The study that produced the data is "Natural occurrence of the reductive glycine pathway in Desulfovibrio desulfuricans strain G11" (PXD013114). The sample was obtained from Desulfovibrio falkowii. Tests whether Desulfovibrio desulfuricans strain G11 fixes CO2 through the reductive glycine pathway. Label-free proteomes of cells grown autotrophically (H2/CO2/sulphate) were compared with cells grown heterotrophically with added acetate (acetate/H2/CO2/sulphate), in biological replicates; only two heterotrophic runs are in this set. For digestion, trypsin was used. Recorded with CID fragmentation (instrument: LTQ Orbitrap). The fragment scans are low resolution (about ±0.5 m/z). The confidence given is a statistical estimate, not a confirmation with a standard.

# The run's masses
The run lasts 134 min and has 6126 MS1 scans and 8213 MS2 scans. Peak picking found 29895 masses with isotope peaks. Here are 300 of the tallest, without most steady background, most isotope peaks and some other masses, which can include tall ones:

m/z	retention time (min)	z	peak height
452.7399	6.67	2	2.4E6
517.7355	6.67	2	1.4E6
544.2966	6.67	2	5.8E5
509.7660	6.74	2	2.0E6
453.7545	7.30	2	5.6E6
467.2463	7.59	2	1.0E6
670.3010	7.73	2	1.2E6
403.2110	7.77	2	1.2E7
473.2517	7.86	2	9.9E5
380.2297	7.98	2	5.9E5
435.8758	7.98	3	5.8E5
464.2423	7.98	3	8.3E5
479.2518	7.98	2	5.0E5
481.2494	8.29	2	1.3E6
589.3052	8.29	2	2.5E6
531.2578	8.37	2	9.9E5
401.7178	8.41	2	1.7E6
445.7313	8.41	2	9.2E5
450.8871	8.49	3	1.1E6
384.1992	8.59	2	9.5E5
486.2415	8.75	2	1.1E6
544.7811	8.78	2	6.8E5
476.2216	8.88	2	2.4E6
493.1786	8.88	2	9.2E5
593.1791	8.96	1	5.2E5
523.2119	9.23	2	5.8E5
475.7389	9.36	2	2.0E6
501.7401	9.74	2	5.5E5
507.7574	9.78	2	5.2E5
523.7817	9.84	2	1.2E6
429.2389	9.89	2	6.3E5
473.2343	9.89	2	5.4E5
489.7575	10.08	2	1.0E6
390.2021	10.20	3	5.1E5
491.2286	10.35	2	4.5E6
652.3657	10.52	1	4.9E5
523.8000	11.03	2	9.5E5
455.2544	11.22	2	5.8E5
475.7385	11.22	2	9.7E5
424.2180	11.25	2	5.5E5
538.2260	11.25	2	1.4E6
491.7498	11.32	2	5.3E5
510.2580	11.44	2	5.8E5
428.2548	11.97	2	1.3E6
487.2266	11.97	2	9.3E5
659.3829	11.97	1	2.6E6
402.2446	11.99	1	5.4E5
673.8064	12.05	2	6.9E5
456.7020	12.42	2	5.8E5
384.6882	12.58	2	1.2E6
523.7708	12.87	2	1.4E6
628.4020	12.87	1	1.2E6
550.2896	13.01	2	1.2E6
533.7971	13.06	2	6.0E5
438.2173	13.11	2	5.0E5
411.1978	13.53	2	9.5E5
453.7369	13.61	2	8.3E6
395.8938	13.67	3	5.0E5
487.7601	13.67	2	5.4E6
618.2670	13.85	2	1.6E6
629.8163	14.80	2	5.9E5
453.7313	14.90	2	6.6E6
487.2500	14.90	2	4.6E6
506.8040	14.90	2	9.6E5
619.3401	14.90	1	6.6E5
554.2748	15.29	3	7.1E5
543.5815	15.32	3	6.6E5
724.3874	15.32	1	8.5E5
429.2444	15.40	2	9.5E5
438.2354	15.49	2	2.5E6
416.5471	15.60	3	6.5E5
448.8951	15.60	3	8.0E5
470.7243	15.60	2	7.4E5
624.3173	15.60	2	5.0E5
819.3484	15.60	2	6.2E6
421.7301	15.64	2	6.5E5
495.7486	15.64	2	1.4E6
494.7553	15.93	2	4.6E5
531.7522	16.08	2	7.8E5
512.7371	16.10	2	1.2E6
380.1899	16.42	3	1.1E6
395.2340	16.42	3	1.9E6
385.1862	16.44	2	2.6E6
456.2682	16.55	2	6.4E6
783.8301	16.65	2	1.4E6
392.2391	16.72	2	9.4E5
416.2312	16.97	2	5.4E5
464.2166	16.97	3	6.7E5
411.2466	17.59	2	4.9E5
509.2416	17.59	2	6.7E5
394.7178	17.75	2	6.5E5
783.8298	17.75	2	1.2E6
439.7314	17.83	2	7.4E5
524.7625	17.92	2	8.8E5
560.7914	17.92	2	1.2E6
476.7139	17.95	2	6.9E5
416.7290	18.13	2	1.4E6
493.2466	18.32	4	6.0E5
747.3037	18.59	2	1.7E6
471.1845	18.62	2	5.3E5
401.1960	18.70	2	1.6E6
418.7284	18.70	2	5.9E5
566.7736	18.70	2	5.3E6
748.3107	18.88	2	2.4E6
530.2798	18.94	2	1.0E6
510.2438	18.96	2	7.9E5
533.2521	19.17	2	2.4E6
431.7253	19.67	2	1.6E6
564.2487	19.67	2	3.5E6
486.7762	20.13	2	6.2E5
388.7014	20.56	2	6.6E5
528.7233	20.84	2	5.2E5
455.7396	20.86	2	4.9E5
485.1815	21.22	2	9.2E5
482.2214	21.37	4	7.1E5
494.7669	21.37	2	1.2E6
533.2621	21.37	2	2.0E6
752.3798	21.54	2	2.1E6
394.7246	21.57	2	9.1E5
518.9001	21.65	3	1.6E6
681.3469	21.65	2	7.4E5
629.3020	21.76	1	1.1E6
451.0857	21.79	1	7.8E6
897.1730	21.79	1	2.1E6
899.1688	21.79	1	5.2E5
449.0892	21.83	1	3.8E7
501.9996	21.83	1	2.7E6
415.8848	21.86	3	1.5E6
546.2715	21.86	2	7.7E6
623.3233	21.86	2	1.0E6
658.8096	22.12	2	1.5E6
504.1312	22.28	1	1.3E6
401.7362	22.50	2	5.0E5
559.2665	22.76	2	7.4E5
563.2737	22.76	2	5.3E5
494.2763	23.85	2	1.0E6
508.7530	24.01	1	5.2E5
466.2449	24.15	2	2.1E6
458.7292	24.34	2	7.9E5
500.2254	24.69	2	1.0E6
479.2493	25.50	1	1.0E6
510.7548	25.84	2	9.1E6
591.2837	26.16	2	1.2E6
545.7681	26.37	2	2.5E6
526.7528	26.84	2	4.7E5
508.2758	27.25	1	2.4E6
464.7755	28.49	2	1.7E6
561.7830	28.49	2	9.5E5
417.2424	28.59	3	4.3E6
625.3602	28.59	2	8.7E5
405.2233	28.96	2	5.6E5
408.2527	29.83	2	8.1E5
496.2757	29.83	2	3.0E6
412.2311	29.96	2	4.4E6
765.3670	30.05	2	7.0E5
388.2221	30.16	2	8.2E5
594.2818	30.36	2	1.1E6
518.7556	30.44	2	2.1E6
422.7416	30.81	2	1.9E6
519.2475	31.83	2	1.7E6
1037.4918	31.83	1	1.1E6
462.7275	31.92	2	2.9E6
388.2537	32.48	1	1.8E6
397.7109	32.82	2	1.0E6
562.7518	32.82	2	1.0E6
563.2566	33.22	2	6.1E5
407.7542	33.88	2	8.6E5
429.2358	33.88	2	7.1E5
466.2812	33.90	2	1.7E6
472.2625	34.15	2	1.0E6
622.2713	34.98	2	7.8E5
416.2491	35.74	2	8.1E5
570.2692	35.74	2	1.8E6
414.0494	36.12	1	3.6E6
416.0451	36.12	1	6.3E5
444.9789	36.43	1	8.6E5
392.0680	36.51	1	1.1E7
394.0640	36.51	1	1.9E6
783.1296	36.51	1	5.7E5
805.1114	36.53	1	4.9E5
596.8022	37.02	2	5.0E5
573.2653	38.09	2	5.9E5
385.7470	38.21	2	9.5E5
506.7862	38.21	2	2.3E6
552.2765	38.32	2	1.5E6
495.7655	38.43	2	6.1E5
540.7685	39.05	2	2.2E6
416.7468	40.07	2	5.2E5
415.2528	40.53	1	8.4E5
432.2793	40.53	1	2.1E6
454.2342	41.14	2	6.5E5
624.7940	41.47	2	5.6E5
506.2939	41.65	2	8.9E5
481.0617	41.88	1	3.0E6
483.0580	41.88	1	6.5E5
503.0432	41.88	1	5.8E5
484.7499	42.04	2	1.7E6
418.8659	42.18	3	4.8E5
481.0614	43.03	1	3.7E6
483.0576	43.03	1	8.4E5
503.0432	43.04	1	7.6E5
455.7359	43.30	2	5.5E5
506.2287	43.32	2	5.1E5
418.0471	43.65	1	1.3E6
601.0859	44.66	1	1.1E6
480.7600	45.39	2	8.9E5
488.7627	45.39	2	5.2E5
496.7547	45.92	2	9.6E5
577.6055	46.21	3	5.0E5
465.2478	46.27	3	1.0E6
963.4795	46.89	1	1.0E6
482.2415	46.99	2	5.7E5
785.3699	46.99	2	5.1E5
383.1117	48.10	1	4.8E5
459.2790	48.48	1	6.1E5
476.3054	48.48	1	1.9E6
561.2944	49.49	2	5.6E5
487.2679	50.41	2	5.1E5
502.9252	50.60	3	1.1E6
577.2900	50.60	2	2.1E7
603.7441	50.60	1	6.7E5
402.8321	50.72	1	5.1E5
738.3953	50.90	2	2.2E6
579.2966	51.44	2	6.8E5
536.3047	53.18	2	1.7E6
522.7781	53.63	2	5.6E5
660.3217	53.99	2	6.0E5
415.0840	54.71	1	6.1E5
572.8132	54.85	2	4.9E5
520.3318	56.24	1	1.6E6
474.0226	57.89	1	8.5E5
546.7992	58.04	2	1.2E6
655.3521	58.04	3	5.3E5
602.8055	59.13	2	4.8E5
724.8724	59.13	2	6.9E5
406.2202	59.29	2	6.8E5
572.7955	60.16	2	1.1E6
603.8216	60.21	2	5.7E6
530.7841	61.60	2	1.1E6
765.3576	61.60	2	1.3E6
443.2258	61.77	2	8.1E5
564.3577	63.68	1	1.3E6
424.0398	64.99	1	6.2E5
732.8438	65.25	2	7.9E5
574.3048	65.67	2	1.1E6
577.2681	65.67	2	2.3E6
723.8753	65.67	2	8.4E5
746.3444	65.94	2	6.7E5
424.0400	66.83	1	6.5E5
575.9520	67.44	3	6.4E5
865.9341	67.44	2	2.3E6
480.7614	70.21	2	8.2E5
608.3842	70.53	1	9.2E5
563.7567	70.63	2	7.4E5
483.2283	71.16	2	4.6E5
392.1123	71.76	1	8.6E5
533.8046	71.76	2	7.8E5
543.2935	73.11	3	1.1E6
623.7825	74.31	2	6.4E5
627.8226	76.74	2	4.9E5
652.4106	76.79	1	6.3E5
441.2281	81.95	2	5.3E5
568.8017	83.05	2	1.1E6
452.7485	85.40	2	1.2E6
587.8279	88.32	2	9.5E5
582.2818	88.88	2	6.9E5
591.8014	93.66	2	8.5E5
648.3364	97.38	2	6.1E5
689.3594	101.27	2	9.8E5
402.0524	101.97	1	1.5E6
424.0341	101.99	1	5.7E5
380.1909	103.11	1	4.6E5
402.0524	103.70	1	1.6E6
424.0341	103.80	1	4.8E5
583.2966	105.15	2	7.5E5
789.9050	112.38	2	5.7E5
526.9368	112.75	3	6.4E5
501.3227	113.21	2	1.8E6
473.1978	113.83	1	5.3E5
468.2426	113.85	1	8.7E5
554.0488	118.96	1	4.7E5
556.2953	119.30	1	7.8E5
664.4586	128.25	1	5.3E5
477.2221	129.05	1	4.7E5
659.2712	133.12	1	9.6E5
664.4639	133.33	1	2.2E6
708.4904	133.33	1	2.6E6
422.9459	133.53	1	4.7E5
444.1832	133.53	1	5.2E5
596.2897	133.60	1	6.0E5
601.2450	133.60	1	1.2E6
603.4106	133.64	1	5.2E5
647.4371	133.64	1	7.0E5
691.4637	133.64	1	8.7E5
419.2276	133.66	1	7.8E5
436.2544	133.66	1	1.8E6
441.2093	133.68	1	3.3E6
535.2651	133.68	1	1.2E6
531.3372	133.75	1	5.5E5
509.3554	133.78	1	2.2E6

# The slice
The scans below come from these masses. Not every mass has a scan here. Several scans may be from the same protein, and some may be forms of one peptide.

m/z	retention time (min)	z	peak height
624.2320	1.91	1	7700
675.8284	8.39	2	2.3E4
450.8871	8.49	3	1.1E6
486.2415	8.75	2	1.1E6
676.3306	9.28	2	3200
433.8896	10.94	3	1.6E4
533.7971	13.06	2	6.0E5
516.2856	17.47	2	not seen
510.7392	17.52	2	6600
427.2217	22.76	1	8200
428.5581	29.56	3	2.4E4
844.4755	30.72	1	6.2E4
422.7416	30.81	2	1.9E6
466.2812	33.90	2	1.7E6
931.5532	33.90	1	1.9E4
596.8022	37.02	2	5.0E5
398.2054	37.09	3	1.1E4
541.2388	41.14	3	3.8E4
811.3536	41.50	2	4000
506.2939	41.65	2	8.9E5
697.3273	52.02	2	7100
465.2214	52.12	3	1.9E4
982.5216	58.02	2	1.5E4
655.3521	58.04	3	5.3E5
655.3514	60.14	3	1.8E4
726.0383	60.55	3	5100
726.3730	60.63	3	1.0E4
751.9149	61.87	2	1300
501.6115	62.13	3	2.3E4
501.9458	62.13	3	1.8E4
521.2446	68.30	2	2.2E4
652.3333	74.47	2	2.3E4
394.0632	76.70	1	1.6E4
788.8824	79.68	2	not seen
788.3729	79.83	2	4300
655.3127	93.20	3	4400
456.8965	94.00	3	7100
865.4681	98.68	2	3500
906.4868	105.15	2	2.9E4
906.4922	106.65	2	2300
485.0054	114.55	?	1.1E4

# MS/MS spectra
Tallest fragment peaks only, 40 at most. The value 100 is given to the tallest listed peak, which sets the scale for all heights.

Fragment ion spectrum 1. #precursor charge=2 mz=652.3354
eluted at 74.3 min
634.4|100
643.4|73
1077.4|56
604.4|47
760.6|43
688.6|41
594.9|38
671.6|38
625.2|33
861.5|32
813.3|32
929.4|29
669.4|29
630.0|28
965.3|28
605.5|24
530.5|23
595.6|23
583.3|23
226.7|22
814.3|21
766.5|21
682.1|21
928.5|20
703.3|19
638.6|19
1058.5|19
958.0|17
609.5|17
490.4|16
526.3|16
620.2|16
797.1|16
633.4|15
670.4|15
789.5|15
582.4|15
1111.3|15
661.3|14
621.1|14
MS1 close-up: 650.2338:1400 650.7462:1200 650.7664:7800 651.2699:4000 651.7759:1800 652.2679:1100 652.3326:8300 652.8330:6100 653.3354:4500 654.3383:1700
Candidate sequences:
#1 ILDTTGVNWER, high, 99%
Source protein: Small ribosomal subunit protein uS13 (rpsM, A0ABQ0E990)
Annotation:
490.4  y3
526.3  b5-H2O
583.3  b6-H2O
604.4  y4
605.5  y4 iso1
643.4  prec-H2O(2+)
703.3  y5
760.6  y6
861.5  y7
1077.4  y9

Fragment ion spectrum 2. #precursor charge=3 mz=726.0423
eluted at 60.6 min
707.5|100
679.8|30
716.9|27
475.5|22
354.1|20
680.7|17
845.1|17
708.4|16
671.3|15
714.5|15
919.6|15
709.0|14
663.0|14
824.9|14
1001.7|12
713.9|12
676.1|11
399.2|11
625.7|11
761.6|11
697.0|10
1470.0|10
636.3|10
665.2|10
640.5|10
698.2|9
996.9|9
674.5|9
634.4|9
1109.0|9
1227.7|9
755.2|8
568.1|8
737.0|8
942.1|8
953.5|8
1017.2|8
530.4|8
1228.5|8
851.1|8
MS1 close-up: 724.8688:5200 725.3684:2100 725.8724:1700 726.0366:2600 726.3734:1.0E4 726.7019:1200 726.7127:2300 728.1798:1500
Candidate sequences:
#1 SPLTEGIKESNAGGQPGGHLAR, fairly high, 90%
Source protein: Aldehyde ferredoxin oxidoreductase C-terminal domain-containing protein (Defa_04250, A0ABQ0E5E6)
Annotation:
399.2  b4
475.5  y10(2+)
568.1  y12(2+)
671.3  b14(2+)
676.1  y14(2+)
707.5  y7
708.4  y7 iso1
824.9  y17(2+)
996.9  y20(2+)
1001.7  b21(2+)
1227.7  b12

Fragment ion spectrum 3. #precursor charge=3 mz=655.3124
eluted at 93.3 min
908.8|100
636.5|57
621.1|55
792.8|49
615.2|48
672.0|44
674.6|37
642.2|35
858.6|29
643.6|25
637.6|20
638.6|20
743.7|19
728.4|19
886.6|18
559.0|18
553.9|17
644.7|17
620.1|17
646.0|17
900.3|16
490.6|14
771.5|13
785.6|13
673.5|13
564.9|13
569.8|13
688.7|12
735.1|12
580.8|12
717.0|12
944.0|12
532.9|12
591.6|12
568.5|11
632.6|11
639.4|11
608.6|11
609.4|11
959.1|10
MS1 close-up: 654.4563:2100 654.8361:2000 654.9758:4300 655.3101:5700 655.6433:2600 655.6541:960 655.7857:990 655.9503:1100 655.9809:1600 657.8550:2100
Candidate sequences:
#1 FDQHESVSGELLNQMTK with an M+1 precursor, low, 60%
#2 anything else, low, 40%
Source protein: Aldehyde ferredoxin oxidoreductase C-terminal domain-containing protein (Defa_04250, A0ABQ0E5E6), if the peptide is right
Annotation:
559.0  b10(2+)
615.2  b11(2+)
621.1  y5
672.0  b12(2+)
792.8  b14(2+)
858.6  b15(2+)
908.8  b16(2+) or y16(2+)

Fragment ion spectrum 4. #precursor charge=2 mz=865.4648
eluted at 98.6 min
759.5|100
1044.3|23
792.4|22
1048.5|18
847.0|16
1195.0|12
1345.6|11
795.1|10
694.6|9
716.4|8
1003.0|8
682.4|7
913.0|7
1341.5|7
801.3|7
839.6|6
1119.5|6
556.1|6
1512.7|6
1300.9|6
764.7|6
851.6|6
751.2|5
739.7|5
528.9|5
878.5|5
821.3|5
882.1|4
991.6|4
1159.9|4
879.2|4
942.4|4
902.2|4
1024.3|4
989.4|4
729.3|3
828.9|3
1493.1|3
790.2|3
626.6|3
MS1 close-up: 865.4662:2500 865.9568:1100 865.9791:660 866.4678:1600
Candidate sequences:
#1 LVPSDVAGLNNFDAVAK, fairly high, 90%
Source protein: Aldehyde ferredoxin oxidoreductase C-terminal domain-containing protein (Defa_04250, A0ABQ0E5E6)
Annotation:
682.4  b7
759.5  y15(2+)
878.5  y8
991.6  y9
1048.5  y10
1119.5  y11
1512.7  b15

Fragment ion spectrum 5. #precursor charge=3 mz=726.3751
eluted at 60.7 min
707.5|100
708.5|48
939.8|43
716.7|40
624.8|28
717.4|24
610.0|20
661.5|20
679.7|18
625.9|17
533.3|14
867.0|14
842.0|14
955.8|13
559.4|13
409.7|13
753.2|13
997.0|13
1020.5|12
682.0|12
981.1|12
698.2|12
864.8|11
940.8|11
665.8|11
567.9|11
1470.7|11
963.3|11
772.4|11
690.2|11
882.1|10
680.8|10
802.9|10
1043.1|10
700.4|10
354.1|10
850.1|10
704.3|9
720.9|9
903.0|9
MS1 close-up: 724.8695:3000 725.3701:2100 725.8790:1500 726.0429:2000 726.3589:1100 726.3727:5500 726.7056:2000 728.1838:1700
Candidate sequences:
#1 SPLTEGIKESNAGGQPGGHLAR with an M+1 precursor, medium, 75%
#2 SPLTEGIKESN[+0.9840]AGGQPGGHLAR, very low, 15%
Source protein: Aldehyde ferredoxin oxidoreductase C-terminal domain-containing protein (Defa_04250, A0ABQ0E5E6)
Annotation under the best match:
354.1  y7(2+)
567.9  y12(2+)
698.2  b7
707.5  y7
708.5  y7 iso1
939.8  y19(2+)
1020.5  y11

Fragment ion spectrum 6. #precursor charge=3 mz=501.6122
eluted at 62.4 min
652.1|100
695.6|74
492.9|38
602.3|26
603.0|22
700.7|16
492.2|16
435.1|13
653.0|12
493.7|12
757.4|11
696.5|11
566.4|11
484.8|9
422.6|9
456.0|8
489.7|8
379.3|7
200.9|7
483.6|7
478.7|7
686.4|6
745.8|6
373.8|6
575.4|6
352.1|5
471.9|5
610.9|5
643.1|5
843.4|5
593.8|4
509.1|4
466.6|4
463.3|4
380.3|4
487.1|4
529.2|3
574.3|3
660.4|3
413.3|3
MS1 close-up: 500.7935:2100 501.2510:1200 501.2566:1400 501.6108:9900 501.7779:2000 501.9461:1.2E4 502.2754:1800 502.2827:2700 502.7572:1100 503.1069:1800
Candidate sequences:
#1 ISVGC[+71.0371]KSPLTEGIK, high, 99%
Source protein: Aldehyde ferredoxin oxidoreductase C-terminal domain-containing protein (Defa_04250, A0ABQ0E5E6)
Annotation:
373.8  b7(2+)
379.3  y7(2+)
422.6  b8(2+) or y8(2+)
435.1  y12(3+)
487.1  y9(2+)
602.3  y11(2+)
652.1  y12(2+)
660.4  y6
695.6  y13(2+)
757.4  y7
843.4  b8

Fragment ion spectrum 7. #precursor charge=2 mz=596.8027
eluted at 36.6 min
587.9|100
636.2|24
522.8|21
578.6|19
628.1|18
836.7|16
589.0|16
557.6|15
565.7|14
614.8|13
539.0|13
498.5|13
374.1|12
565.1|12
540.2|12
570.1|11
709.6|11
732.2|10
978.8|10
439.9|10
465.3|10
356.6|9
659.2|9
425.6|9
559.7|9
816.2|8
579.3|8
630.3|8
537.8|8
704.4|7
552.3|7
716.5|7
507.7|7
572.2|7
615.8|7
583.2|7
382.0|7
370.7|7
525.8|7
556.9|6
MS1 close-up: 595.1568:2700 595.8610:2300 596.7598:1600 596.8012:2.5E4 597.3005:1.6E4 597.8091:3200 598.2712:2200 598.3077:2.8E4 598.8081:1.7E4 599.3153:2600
Candidate sequences:
#1 LTAASIAC[+71.0371]TDR, high, 99%
Source protein: Aldehyde ferredoxin oxidoreductase C-terminal domain-containing protein (Defa_04250, A0ABQ0E5E6)
Annotation:
557.6  b6
565.7  y4
587.9  prec-H2O(2+)
836.7  y7
978.8  y9

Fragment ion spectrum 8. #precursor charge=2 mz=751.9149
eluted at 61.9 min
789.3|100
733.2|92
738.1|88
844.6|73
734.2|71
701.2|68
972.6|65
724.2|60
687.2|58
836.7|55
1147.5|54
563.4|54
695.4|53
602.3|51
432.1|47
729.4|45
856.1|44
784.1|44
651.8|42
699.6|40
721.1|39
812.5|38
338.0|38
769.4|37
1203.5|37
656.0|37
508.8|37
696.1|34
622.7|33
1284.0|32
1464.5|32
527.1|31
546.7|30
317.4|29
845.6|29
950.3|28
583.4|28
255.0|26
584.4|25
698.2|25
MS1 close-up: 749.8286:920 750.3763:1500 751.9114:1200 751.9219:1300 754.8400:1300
The same neutral mass as scan 6, at another charge and at about the same time. The peaks in common include that scan's y11(2+), y12(2+) and y13(2+).
Candidate sequences:
#1 ISVGC[+71.0371]KSPLTEGIK, high, 99%
Source protein: Aldehyde ferredoxin oxidoreductase C-terminal domain-containing protein (Defa_04250, A0ABQ0E5E6)
Annotation:
317.4  y3
602.3  y11(2+)
651.8  y12(2+)
695.4  y13(2+)
844.6  y8
845.6  y8 iso1
972.6  y9
1203.5  y11

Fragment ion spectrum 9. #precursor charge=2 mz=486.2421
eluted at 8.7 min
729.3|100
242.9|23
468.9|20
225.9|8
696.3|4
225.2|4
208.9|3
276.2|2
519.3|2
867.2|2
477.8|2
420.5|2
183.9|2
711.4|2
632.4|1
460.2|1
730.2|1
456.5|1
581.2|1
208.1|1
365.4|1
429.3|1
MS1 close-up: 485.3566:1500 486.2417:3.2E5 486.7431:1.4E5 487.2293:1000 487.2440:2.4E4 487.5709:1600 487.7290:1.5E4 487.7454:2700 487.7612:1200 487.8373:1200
Candidate sequences:
#1 NQPLQDEK, high, 99%
Source protein: Aldehyde ferredoxin oxidoreductase C-terminal domain-containing protein (Defa_04250, A0ABQ0E5E6)
Annotation:
225.2  b2-H2O
225.9  b2-NH3
242.9  b2
276.2  y2
519.3  y4
696.3  b6
729.3  y6
730.2  y6 iso1

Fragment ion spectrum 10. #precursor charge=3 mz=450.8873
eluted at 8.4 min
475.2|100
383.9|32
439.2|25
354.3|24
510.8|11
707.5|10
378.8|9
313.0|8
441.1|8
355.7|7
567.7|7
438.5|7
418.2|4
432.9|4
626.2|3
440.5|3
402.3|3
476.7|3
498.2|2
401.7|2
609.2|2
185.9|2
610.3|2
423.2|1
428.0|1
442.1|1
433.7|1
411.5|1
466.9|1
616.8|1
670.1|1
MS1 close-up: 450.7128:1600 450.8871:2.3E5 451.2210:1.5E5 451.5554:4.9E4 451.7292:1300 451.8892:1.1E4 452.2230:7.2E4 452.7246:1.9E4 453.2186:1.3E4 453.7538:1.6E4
Relative to scan 2, this peptide measures about 825.47 Da lighter. Shared peaks include that scan's y7, y10(2+) and y12(2+). Moved by the same mass: that scan's b12 to 402.3 (b4 here).
Candidate sequences:
#1 ESNAGGQPGGHLAR, fairly high, 90%
Source protein: Aldehyde ferredoxin oxidoreductase C-terminal domain-containing protein (Defa_04250, A0ABQ0E5E6)
Annotation:
313.0  b3-H2O
354.3  y7(2+)
402.3  b4
418.2  y8(2+)
441.1  b5-H2O
442.1  b5-H2O iso1
475.2  y10(2+)
510.8  y11(2+)
567.7  y12(2+)
626.2  b7-H2O
707.5  y7

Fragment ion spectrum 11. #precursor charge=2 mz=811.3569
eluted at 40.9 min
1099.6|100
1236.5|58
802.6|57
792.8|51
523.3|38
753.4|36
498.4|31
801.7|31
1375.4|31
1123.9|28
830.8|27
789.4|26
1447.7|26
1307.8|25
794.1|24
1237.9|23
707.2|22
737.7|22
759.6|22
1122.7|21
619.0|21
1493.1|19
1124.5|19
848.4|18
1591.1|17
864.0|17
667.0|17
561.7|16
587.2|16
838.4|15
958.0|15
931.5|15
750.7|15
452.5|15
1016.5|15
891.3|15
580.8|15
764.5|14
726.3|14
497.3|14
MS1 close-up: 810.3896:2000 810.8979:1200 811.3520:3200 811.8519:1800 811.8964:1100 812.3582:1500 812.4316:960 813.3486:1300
Candidate sequences:
#1 GGTVAHGC[+71.0371]MSGC[+71.0371]MIR, fairly high, 90%
Source protein: Aldehyde ferredoxin oxidoreductase C-terminal domain-containing protein (Defa_04250, A0ABQ0E5E6)
Annotation:
523.3  b6
619.0  y10(2+)
737.7  y6
802.6  prec-H2O(2+)
1099.6  y9
1236.5  y10
1307.8  y11
1447.7  b14

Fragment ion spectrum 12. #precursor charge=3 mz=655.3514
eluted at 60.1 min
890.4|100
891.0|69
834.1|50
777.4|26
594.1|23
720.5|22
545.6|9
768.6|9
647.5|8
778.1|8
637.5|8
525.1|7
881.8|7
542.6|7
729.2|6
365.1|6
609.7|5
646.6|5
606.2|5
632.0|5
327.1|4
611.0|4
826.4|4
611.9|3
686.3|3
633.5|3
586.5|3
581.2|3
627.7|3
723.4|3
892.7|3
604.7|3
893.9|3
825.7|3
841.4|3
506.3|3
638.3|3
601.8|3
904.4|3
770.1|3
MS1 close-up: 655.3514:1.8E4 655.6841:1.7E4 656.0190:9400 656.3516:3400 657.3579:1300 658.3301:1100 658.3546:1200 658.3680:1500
Candidate sequences:
#1 AIIINPEGGKNQPLQDEK, fairly high, 90%
Source protein: Aldehyde ferredoxin oxidoreductase C-terminal domain-containing protein (Defa_04250, A0ABQ0E5E6)
Annotation:
525.1  b5
545.6  b11-NH3(2+) or b11-H2O(2+)
594.1  y16(3+) or a6
720.5  y13(2+)
729.2  y6
768.6  y14-NH3(2+) or y14-H2O(2+)
777.4  y14(2+)
834.1  y15(2+)
890.4  y16(2+)

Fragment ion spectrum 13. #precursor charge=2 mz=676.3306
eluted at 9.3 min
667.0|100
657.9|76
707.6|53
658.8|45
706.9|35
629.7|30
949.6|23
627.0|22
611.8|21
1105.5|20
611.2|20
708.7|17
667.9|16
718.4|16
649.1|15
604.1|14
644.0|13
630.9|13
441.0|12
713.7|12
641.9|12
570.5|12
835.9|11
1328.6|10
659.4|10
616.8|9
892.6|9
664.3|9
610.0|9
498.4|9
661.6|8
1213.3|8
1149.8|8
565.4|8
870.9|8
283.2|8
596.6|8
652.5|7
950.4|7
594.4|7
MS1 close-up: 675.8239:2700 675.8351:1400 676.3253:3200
Candidate sequences:
#1 ESNAGGQPGGHLAR with an M+1 precursor, high, 99%
Source protein: Aldehyde ferredoxin oxidoreductase C-terminal domain-containing protein (Defa_04250, A0ABQ0E5E6)
Annotation:
441.0  b5-H2O
498.4  b6-H2O
667.0  prec-H2O(2+)
707.6  y7
708.7  y7 iso1
892.6  y9
949.6  y10
1105.5  b12

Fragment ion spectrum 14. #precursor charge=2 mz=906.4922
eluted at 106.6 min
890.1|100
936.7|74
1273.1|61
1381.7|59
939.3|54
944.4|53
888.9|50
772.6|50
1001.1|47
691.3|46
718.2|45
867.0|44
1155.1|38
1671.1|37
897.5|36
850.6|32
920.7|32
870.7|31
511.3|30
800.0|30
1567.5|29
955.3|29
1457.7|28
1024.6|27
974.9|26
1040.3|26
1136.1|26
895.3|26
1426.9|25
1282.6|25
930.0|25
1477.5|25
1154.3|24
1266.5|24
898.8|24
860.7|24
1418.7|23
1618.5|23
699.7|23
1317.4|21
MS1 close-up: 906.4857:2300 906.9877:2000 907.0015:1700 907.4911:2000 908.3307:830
Candidate sequences:
#1 LVFAPGLLGATNSPNANR, fairly high, 90%
Source protein: Aldehyde ferredoxin oxidoreductase C-terminal domain-containing protein (Defa_04250, A0ABQ0E5E6)
Annotation:
691.3  y14(2+)
772.6  y7
897.5  prec-H2O(2+)
944.4  y9
1001.1  y10
1381.7  y14

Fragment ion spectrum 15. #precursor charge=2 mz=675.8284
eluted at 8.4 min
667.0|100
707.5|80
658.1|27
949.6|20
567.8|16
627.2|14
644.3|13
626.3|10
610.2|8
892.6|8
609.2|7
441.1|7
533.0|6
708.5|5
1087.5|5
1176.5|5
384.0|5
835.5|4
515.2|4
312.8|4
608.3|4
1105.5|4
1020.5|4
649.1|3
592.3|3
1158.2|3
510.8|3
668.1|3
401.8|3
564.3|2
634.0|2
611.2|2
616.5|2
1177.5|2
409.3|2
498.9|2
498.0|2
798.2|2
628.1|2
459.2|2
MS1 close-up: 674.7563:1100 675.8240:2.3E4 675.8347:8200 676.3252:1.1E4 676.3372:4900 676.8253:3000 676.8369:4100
Same neutral mass as scan 10, at another charge and at about the same time. Recurring here: that scan's y7, y11(2+) and y12(2+).
Candidate sequences:
#1 ESNAGGQPGGHLAR, high, 99%
Source protein: Aldehyde ferredoxin oxidoreductase C-terminal domain-containing protein (Defa_04250, A0ABQ0E5E6)
Annotation:
384.0  b4-H2O
441.1  b5-H2O
459.2  b5
510.8  y11(2+)
567.8  y12(2+)
592.3  y6-H2O
626.3  b7-H2O
627.2  b7-NH3
628.1  b7-NH3 iso1
644.3  b7
667.0  prec-H2O(2+)
707.5  y7
708.5  y7 iso1
835.5  y8
892.6  y9
949.6  y10
1020.5  y11
1087.5  b12-H2O
1105.5  b12
1176.5  b13
1177.5  b13 iso1

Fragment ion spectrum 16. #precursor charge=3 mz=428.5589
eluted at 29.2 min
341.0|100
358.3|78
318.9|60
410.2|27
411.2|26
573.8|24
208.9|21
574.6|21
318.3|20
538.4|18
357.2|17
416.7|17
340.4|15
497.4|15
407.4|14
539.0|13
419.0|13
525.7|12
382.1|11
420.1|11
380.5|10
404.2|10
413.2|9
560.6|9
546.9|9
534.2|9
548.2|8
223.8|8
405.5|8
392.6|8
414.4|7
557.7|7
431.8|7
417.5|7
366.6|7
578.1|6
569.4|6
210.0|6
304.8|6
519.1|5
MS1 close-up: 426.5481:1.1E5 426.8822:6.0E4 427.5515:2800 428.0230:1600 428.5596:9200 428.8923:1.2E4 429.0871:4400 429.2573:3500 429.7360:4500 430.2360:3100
Candidate sequences:
#1 HAGRGGVGAVMGSK, high, 99%
Source protein: Aldehyde ferredoxin oxidoreductase C-terminal domain-containing protein (Defa_04250, A0ABQ0E5E6)
Annotation:
318.3  b7(2+)
382.1  b9(2+)
404.2  b4-H2O or y4-H2O
497.4  b11(2+)
538.4  y12(2+)
569.4  b13(2+)
573.8  y13(2+)

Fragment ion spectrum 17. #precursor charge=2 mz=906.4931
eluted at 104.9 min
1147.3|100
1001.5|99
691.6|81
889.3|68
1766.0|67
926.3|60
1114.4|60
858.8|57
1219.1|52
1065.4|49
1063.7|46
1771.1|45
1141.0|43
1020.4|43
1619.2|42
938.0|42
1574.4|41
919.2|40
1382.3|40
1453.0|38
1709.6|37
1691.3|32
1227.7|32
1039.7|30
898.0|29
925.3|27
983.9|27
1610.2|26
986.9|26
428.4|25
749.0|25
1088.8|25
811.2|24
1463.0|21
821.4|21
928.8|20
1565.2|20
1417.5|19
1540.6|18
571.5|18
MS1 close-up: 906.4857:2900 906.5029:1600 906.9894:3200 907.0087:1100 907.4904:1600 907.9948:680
Candidate sequences:
#1 LVFAPGLLGATNSPNANR, fairly high, 90%
Source protein: Aldehyde ferredoxin oxidoreductase C-terminal domain-containing protein (Defa_04250, A0ABQ0E5E6)
Annotation:
571.5  y5
691.6  y14(2+)
1001.5  y10
1114.4  y11
1227.7  y12
1453.0  y15 or b15

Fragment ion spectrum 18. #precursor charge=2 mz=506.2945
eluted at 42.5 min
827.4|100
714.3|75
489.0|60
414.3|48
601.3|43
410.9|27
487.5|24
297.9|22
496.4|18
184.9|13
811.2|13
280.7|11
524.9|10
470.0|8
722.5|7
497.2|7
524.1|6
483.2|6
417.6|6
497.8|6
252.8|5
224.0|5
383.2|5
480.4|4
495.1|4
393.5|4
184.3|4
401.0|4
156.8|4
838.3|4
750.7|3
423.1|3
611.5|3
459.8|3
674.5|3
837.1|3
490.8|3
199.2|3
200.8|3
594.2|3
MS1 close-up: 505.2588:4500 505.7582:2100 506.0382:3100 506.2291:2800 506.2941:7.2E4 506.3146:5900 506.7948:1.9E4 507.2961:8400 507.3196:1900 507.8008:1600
Candidate sequences:
#1 AIIINPEGGK, fairly high, 90%
Source protein: Aldehyde ferredoxin oxidoreductase C-terminal domain-containing protein (Defa_04250, A0ABQ0E5E6)
Annotation:
184.9  b2
297.9  b3
383.2  a4
410.9  b4
414.3  y8(2+)
470.0  y5-NH3
524.9  b5
594.2  a6
601.3  y6
714.3  y7
827.4  y8

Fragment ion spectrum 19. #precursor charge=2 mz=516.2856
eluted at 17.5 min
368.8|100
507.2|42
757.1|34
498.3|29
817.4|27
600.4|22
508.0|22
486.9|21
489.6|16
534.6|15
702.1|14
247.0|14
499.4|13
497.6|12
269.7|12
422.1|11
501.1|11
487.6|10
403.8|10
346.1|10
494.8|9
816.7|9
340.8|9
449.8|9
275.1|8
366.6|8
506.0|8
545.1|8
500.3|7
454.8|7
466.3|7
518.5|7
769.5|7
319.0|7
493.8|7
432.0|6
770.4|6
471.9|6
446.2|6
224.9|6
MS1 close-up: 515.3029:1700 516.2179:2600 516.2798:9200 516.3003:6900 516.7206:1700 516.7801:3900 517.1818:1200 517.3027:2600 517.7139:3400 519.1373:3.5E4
Candidate sequences:
#1 C[+71.0371]SGILPDKK, fairly high, 90%
Source protein: Aldehyde ferredoxin oxidoreductase C-terminal domain-containing protein (Defa_04250, A0ABQ0E5E6)
Annotation:
275.1  y2
319.0  b3
432.0  b4
507.2  prec-H2O(2+)
545.1  b5
600.4  y5
757.1  b7

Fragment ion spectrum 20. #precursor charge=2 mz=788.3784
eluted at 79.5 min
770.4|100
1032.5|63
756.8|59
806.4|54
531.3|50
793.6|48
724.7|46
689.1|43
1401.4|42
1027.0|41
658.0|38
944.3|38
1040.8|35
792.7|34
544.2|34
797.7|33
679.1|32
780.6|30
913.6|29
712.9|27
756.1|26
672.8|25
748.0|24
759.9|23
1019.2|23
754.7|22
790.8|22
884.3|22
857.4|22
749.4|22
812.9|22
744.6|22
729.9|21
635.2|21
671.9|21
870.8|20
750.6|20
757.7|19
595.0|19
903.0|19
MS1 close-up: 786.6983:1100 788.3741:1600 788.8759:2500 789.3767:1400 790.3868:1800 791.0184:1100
Candidate sequences:
#1 SIDDLSADEVNEIR, fairly high, 90%
Source protein: Small ribosomal subunit protein uS13 (rpsM, A0ABQ0E990)
Annotation:
531.3  y4
544.2  b5
857.4  y7-NH3
1032.5  y9
1401.4  b13

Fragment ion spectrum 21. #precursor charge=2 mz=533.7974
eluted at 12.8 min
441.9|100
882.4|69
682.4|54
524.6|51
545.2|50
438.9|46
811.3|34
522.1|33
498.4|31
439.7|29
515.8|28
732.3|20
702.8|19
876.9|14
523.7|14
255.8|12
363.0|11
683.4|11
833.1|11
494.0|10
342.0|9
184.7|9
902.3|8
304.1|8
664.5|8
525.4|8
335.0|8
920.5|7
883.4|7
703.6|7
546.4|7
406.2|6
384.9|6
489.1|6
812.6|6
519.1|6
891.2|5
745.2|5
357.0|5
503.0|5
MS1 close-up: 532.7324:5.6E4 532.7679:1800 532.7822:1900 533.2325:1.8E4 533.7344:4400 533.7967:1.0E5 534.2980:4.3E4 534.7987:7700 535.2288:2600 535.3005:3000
Candidate sequences:
#1 ALAEHPITSK, high, 99%
Source protein: Aldehyde ferredoxin oxidoreductase C-terminal domain-containing protein (Defa_04250, A0ABQ0E5E6)
Annotation:
255.8  b3
335.0  y3
342.0  y6(2+)
357.0  a4
384.9  b4
406.2  y7(2+)
441.9  y8(2+)
489.1  y9-H2O(2+)
498.4  y9(2+)
522.1  b5
524.6  prec-H2O(2+)
545.2  y5
546.4  y5 iso1
682.4  y6
683.4  y6 iso1
732.3  b7
811.3  y7
833.1  b8
882.4  y8
883.4  y8 iso1
902.3  b9-H2O
920.5  b9

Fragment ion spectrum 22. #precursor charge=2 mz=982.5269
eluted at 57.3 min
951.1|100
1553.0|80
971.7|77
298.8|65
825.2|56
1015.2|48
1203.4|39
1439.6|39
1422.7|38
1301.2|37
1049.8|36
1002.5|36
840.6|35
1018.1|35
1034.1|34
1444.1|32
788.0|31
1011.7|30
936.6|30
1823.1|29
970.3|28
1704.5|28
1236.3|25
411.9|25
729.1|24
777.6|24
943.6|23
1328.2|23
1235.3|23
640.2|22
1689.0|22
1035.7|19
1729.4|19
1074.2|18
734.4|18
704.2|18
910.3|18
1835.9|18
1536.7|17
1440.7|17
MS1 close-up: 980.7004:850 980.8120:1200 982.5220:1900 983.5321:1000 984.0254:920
Candidate sequences:
#1 AIIINPEGGKNQPLQDEK, fairly high, 90%
Source protein: Aldehyde ferredoxin oxidoreductase C-terminal domain-containing protein (Defa_04250, A0ABQ0E5E6)
Annotation:
729.1  y6
734.4  b7-NH3
777.6  y14(2+)
971.7  y8
1439.6  y13
1440.7  y13 iso1
1536.7  y14-NH3
1689.0  b16

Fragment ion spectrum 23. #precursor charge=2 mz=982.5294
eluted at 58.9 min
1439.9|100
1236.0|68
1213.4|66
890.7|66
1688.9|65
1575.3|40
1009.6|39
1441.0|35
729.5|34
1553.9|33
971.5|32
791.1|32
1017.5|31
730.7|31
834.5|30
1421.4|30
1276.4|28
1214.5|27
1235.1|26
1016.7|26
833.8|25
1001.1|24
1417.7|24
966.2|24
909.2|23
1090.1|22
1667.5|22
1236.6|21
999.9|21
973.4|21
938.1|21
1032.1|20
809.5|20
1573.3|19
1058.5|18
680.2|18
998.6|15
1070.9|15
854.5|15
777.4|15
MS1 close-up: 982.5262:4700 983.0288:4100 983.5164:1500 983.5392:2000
Same precursor as scan 22, but 2 min later. Shared peaks include that scan's b16, y6, y8, y13 and y14(2+).
Candidate sequences:
#1 AIIINPEGGKNQPLQDEK, high, 99%
Source protein: Aldehyde ferredoxin oxidoreductase C-terminal domain-containing protein (Defa_04250, A0ABQ0E5E6)
Annotation:
729.5  y6
777.4  y14(2+)
890.7  y16(2+)
938.1  y17-H2O(2+)
971.5  y8
973.4  prec-H2O(2+)
1213.4  y11
1214.5  y11 iso1
1236.0  b12
1439.9  y13
1441.0  y13 iso1
1553.9  y14
1688.9  b16

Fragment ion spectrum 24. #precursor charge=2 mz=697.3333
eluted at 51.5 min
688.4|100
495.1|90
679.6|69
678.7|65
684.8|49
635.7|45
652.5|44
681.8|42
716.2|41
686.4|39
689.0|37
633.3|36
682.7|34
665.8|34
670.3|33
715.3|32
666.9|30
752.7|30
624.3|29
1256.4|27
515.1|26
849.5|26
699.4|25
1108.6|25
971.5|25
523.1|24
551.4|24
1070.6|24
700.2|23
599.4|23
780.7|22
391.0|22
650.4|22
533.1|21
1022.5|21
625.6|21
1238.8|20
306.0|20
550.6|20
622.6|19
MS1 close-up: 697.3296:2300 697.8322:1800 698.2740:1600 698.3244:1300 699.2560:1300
Candidate sequences:
#1 HGETC[+71.0371]SYISIGR, fairly high, 90%
Source protein: Aldehyde ferredoxin oxidoreductase C-terminal domain-containing protein (Defa_04250, A0ABQ0E5E6)
Annotation:
306.0  b3-H2O
599.4  b5
686.4  b6
688.4  prec-H2O(2+)
849.5  b7
1070.6  y9
1238.8  y11-H2O

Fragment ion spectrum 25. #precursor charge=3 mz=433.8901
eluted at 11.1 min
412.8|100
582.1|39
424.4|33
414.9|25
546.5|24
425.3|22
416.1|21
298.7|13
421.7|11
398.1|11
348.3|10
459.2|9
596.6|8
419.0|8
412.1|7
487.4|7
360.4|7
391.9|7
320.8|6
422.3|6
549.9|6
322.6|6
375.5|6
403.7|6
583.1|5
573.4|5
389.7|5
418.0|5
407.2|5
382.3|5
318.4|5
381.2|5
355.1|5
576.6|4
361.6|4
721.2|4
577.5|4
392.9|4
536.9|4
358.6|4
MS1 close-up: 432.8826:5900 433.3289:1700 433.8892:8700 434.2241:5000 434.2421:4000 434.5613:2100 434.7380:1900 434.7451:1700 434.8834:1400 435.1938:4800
Relative to scan 16, this peptide measures about 15.99 Da heavier. Recurring here: that scan's b7(2+). Shifted by that mass, divided by the ion's charge: that scan's y12(2+) to 546.5, y13(2+) to 582.1.
Candidate sequences:
#1 HAGRGGVGAVM[+15.9949]GSK, fairly high, 90%
Source protein: Aldehyde ferredoxin oxidoreductase C-terminal domain-containing protein (Defa_04250, A0ABQ0E5E6)
Annotation:
318.4  b7(2+)
422.3  b4
546.5  y12(2+)
582.1  y13(2+)

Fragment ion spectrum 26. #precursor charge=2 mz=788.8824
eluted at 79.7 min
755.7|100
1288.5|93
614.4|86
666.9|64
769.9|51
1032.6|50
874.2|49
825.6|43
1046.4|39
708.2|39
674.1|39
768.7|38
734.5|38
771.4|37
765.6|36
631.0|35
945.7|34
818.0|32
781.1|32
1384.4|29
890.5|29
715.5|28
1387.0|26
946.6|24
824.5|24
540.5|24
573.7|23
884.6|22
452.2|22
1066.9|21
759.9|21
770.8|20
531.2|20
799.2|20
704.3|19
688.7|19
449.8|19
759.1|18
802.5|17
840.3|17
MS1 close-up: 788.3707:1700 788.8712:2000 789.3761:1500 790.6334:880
Candidate sequences:
#1 SIDDLSADEVNEIR with an M+1 precursor, high, 99%
Source protein: Small ribosomal subunit protein uS13 (rpsM, A0ABQ0E990)
Annotation:
531.2  y4
573.7  y10(2+)
631.0  y11(2+)
688.7  y12(2+)
874.2  y7
945.7  y8
946.6  y8 iso1
1032.6  y9
1288.5  b12

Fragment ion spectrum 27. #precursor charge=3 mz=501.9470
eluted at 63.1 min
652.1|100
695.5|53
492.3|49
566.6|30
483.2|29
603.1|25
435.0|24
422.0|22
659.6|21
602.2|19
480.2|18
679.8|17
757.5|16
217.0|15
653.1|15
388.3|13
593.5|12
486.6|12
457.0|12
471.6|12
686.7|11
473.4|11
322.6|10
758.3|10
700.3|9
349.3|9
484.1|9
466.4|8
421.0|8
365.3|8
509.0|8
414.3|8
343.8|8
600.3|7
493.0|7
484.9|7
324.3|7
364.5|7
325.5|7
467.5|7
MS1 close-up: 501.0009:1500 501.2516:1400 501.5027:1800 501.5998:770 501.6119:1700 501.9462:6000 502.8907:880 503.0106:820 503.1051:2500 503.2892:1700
Candidate sequences:
#1 ISVGC[+71.0371]KSPLTEGIK with an M+1 precursor, high, 99%
Source protein: Aldehyde ferredoxin oxidoreductase C-terminal domain-containing protein (Defa_04250, A0ABQ0E5E6)
Annotation:
602.2  y11(2+)
652.1  y12(2+)
659.6  b6
695.5  y13(2+)
757.5  y7
758.3  y7 iso1

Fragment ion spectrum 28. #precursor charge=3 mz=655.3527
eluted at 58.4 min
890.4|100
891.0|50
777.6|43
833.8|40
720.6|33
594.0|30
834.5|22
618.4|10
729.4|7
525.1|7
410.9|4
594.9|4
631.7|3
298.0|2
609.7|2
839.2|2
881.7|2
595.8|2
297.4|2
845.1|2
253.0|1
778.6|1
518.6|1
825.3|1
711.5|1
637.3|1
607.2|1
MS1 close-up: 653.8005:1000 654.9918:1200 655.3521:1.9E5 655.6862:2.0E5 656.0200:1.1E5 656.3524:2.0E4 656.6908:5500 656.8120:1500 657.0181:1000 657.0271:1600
Same precursor as scan 12, but 2 min earlier. The peaks in common include that scan's b5, y6, y13(2+), y14(2+), y15(2+) and y16(2+).
Candidate sequences:
#1 AIIINPEGGKNQPLQDEK, fairly high, 90%
Source protein: Aldehyde ferredoxin oxidoreductase C-terminal domain-containing protein (Defa_04250, A0ABQ0E5E6)
Annotation:
298.0  b3
410.9  b4
525.1  b5
594.0  y16(3+)
618.4  b12(2+)
631.7  y17(3+)
720.6  y13(2+)
729.4  y6
777.6  y14(2+)
833.8  y15(2+)
890.4  y16(2+)

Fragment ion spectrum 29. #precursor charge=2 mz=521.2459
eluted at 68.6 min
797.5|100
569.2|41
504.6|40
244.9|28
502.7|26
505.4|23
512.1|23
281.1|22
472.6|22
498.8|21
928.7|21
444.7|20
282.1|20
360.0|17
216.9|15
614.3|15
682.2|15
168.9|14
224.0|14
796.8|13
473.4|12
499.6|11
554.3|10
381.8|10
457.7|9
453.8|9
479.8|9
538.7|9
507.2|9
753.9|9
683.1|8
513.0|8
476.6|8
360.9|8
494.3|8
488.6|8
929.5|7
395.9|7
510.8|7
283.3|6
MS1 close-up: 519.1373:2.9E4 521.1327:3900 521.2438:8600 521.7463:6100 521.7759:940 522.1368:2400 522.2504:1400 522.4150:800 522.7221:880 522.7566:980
Candidate sequences:
#1 LMDIGC[+71.0371]YR, high, 99%
Source protein: Small ribosomal subunit protein uS13 (rpsM, A0ABQ0E990)
Annotation:
216.9  a2
244.9  b2
360.0  b3
494.3  y3-H2O
569.2  y4
682.2  y5
683.1  y5 iso1
797.5  y6

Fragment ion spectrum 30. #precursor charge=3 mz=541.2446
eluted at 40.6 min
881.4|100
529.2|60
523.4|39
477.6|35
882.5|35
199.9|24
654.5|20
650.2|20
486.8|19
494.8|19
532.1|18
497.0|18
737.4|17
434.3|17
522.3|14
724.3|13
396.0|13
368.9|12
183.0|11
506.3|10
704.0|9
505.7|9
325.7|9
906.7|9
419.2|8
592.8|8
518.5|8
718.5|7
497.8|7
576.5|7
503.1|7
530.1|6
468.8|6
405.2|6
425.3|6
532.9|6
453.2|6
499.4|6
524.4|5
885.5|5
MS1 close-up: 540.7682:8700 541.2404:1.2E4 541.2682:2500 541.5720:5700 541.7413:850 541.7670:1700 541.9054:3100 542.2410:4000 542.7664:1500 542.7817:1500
Candidate sequences:
#1 GGTVAHGC[+71.0371]MSGC[+71.0371]MIR, fairly high, 90%
Source protein: Aldehyde ferredoxin oxidoreductase C-terminal domain-containing protein (Defa_04250, A0ABQ0E5E6)
Annotation:
325.7  y5(2+)
368.9  b8-H2O(2+)
419.2  y3
434.3  b9-H2O(2+)
477.6  b10-H2O(2+)
486.8  b10(2+)
506.3  b11-H2O(2+) or b6-NH3
523.4  b6
524.4  b6 iso1
650.2  y5
654.5  y11(2+)
704.0  y12(2+)
724.3  b14(2+)
737.4  y6
885.5  b9

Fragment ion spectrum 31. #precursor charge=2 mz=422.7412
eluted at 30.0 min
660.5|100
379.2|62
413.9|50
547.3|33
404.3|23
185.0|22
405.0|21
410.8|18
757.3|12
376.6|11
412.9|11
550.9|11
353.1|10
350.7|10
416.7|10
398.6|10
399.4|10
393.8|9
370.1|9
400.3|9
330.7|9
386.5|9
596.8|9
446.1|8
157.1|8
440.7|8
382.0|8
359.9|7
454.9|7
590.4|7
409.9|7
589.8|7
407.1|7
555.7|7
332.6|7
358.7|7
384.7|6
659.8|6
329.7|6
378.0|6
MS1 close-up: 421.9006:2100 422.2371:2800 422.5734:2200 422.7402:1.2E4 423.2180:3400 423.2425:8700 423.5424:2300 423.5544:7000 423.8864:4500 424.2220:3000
Against scan 6, this peptide measures about 658.35 Da lighter. The peaks in common include that scan's y6, y7 and y7(2+). Moved by the same mass: scan 6's b8 to 185.0 (b2 here).
Candidate sequences:
#1 SPLTEGIK, high, 98%
Source protein: Aldehyde ferredoxin oxidoreductase C-terminal domain-containing protein (Defa_04250, A0ABQ0E5E6)
Annotation:
157.1  a2
185.0  b2
330.7  y6(2+)
379.2  y7(2+)
413.9  prec-H2O(2+)
446.1  y4
547.3  y5
660.5  y6
757.3  y7

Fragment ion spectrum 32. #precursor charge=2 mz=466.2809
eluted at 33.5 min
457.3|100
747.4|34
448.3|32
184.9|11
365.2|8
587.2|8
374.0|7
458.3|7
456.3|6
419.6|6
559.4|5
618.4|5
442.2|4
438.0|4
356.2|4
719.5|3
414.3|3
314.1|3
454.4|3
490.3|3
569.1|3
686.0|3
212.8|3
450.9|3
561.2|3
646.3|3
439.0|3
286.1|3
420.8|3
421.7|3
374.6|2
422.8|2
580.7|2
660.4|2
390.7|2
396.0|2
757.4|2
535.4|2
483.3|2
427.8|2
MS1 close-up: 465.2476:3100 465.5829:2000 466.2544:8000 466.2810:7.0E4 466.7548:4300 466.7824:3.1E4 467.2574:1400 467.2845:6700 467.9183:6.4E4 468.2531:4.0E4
Candidate sequences:
#1 ALTSTIVAR, high, 99%
Source protein: Aldehyde ferredoxin oxidoreductase C-terminal domain-containing protein (Defa_04250, A0ABQ0E5E6)
Annotation:
184.9  b2
286.1  b3
365.2  y7-H2O(2+)
457.3  prec-H2O(2+)
587.2  b6
646.3  y6
747.4  y7
757.4  b8

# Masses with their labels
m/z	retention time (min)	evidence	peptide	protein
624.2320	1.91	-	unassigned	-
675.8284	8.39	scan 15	ESNAGGQPGGHLAR	Aldehyde ferredoxin oxidoreductase C-terminal domain-containing protein (A0ABQ0E5E6)
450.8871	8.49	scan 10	ESNAGGQPGGHLAR	Aldehyde ferredoxin oxidoreductase C-terminal domain-containing protein (A0ABQ0E5E6)
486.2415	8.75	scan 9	NQPLQDEK	Aldehyde ferredoxin oxidoreductase C-terminal domain-containing protein (A0ABQ0E5E6)
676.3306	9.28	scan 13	ESNAGGQPGGHLAR with an M+1 precursor	Aldehyde ferredoxin oxidoreductase C-terminal domain-containing protein (A0ABQ0E5E6)
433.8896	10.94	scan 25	HAGRGGVGAVM[+15.9949]GSK	Aldehyde ferredoxin oxidoreductase C-terminal domain-containing protein (A0ABQ0E5E6)
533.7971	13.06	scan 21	ALAEHPITSK	Aldehyde ferredoxin oxidoreductase C-terminal domain-containing protein (A0ABQ0E5E6)
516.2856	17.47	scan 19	C[+71.0371]SGILPDKK	Aldehyde ferredoxin oxidoreductase C-terminal domain-containing protein (A0ABQ0E5E6)
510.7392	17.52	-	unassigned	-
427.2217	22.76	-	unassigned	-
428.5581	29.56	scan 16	HAGRGGVGAVMGSK	Aldehyde ferredoxin oxidoreductase C-terminal domain-containing protein (A0ABQ0E5E6)
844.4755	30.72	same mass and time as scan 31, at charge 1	SPLTEGIK	Aldehyde ferredoxin oxidoreductase C-terminal domain-containing protein (A0ABQ0E5E6)
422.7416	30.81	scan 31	SPLTEGIK	Aldehyde ferredoxin oxidoreductase C-terminal domain-containing protein (A0ABQ0E5E6)
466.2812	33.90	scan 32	ALTSTIVAR	Aldehyde ferredoxin oxidoreductase C-terminal domain-containing protein (A0ABQ0E5E6)
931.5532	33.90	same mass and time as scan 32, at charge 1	ALTSTIVAR	Aldehyde ferredoxin oxidoreductase C-terminal domain-containing protein (A0ABQ0E5E6)
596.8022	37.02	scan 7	LTAASIAC[+71.0371]TDR	Aldehyde ferredoxin oxidoreductase C-terminal domain-containing protein (A0ABQ0E5E6)
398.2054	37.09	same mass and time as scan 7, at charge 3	LTAASIAC[+71.0371]TDR	Aldehyde ferredoxin oxidoreductase C-terminal domain-containing protein (A0ABQ0E5E6)
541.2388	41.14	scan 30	GGTVAHGC[+71.0371]MSGC[+71.0371]MIR	Aldehyde ferredoxin oxidoreductase C-terminal domain-containing protein (A0ABQ0E5E6)
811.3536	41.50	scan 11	GGTVAHGC[+71.0371]MSGC[+71.0371]MIR	Aldehyde ferredoxin oxidoreductase C-terminal domain-containing protein (A0ABQ0E5E6)
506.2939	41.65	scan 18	AIIINPEGGK	Aldehyde ferredoxin oxidoreductase C-terminal domain-containing protein (A0ABQ0E5E6)
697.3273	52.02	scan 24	HGETC[+71.0371]SYISIGR	Aldehyde ferredoxin oxidoreductase C-terminal domain-containing protein (A0ABQ0E5E6)
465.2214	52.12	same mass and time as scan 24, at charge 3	HGETC[+71.0371]SYISIGR	Aldehyde ferredoxin oxidoreductase C-terminal domain-containing protein (A0ABQ0E5E6)
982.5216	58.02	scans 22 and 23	AIIINPEGGKNQPLQDEK	Aldehyde ferredoxin oxidoreductase C-terminal domain-containing protein (A0ABQ0E5E6)
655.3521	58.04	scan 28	AIIINPEGGKNQPLQDEK	Aldehyde ferredoxin oxidoreductase C-terminal domain-containing protein (A0ABQ0E5E6)
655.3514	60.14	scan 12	AIIINPEGGKNQPLQDEK	Aldehyde ferredoxin oxidoreductase C-terminal domain-containing protein (A0ABQ0E5E6)
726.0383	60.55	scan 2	SPLTEGIKESNAGGQPGGHLAR	Aldehyde ferredoxin oxidoreductase C-terminal domain-containing protein (A0ABQ0E5E6)
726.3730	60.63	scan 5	SPLTEGIKESNAGGQPGGHLAR with an M+1 precursor (uncertain)	Aldehyde ferredoxin oxidoreductase C-terminal domain-containing protein (A0ABQ0E5E6)
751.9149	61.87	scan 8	ISVGC[+71.0371]KSPLTEGIK	Aldehyde ferredoxin oxidoreductase C-terminal domain-containing protein (A0ABQ0E5E6)
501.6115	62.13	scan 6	ISVGC[+71.0371]KSPLTEGIK	Aldehyde ferredoxin oxidoreductase C-terminal domain-containing protein (A0ABQ0E5E6)
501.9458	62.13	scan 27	ISVGC[+71.0371]KSPLTEGIK with an M+1 precursor	Aldehyde ferredoxin oxidoreductase C-terminal domain-containing protein (A0ABQ0E5E6)
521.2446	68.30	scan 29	LMDIGC[+71.0371]YR	rpsM
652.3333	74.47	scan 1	ILDTTGVNWER	rpsM
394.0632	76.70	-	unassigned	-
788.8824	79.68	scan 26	SIDDLSADEVNEIR with an M+1 precursor	rpsM
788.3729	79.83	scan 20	SIDDLSADEVNEIR	rpsM
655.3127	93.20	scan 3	FDQHESVSGELLNQMTK with an M+1 precursor (uncertain)	Aldehyde ferredoxin oxidoreductase C-terminal domain-containing protein (A0ABQ0E5E6), if the peptide is right
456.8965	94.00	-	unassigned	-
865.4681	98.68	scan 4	LVPSDVAGLNNFDAVAK	Aldehyde ferredoxin oxidoreductase C-terminal domain-containing protein (A0ABQ0E5E6)
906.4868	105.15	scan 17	LVFAPGLLGATNSPNANR	Aldehyde ferredoxin oxidoreductase C-terminal domain-containing protein (A0ABQ0E5E6)
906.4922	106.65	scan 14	LVFAPGLLGATNSPNANR	Aldehyde ferredoxin oxidoreductase C-terminal domain-containing protein (A0ABQ0E5E6)
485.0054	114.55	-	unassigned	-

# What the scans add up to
- Scans 1, 20, 26 and 29: 3 peptides of Small ribosomal subunit protein uS13 (rpsM, A0ABQ0E990). These scans cover residues 33-57 and 81-88 of its 122 residues.
- Scans 2, 4, 5, 6, 7, 8, 9, 10, 11, 12, 13, 14, 15, 16, 17, 18, 19, 21, 22, 23, 24, 25, 27, 28, 30, 31 and 32: 16 peptides of Aldehyde ferredoxin oxidoreductase C-terminal domain-containing protein (Defa_04250, A0ABQ0E5E6). These scans cover residues 30-38, 53-98, 127-143, 148-159, 165-175, 182-195, 199-216, 228-237 and 286-309 of its 579 residues. Scan 3 may belong here too.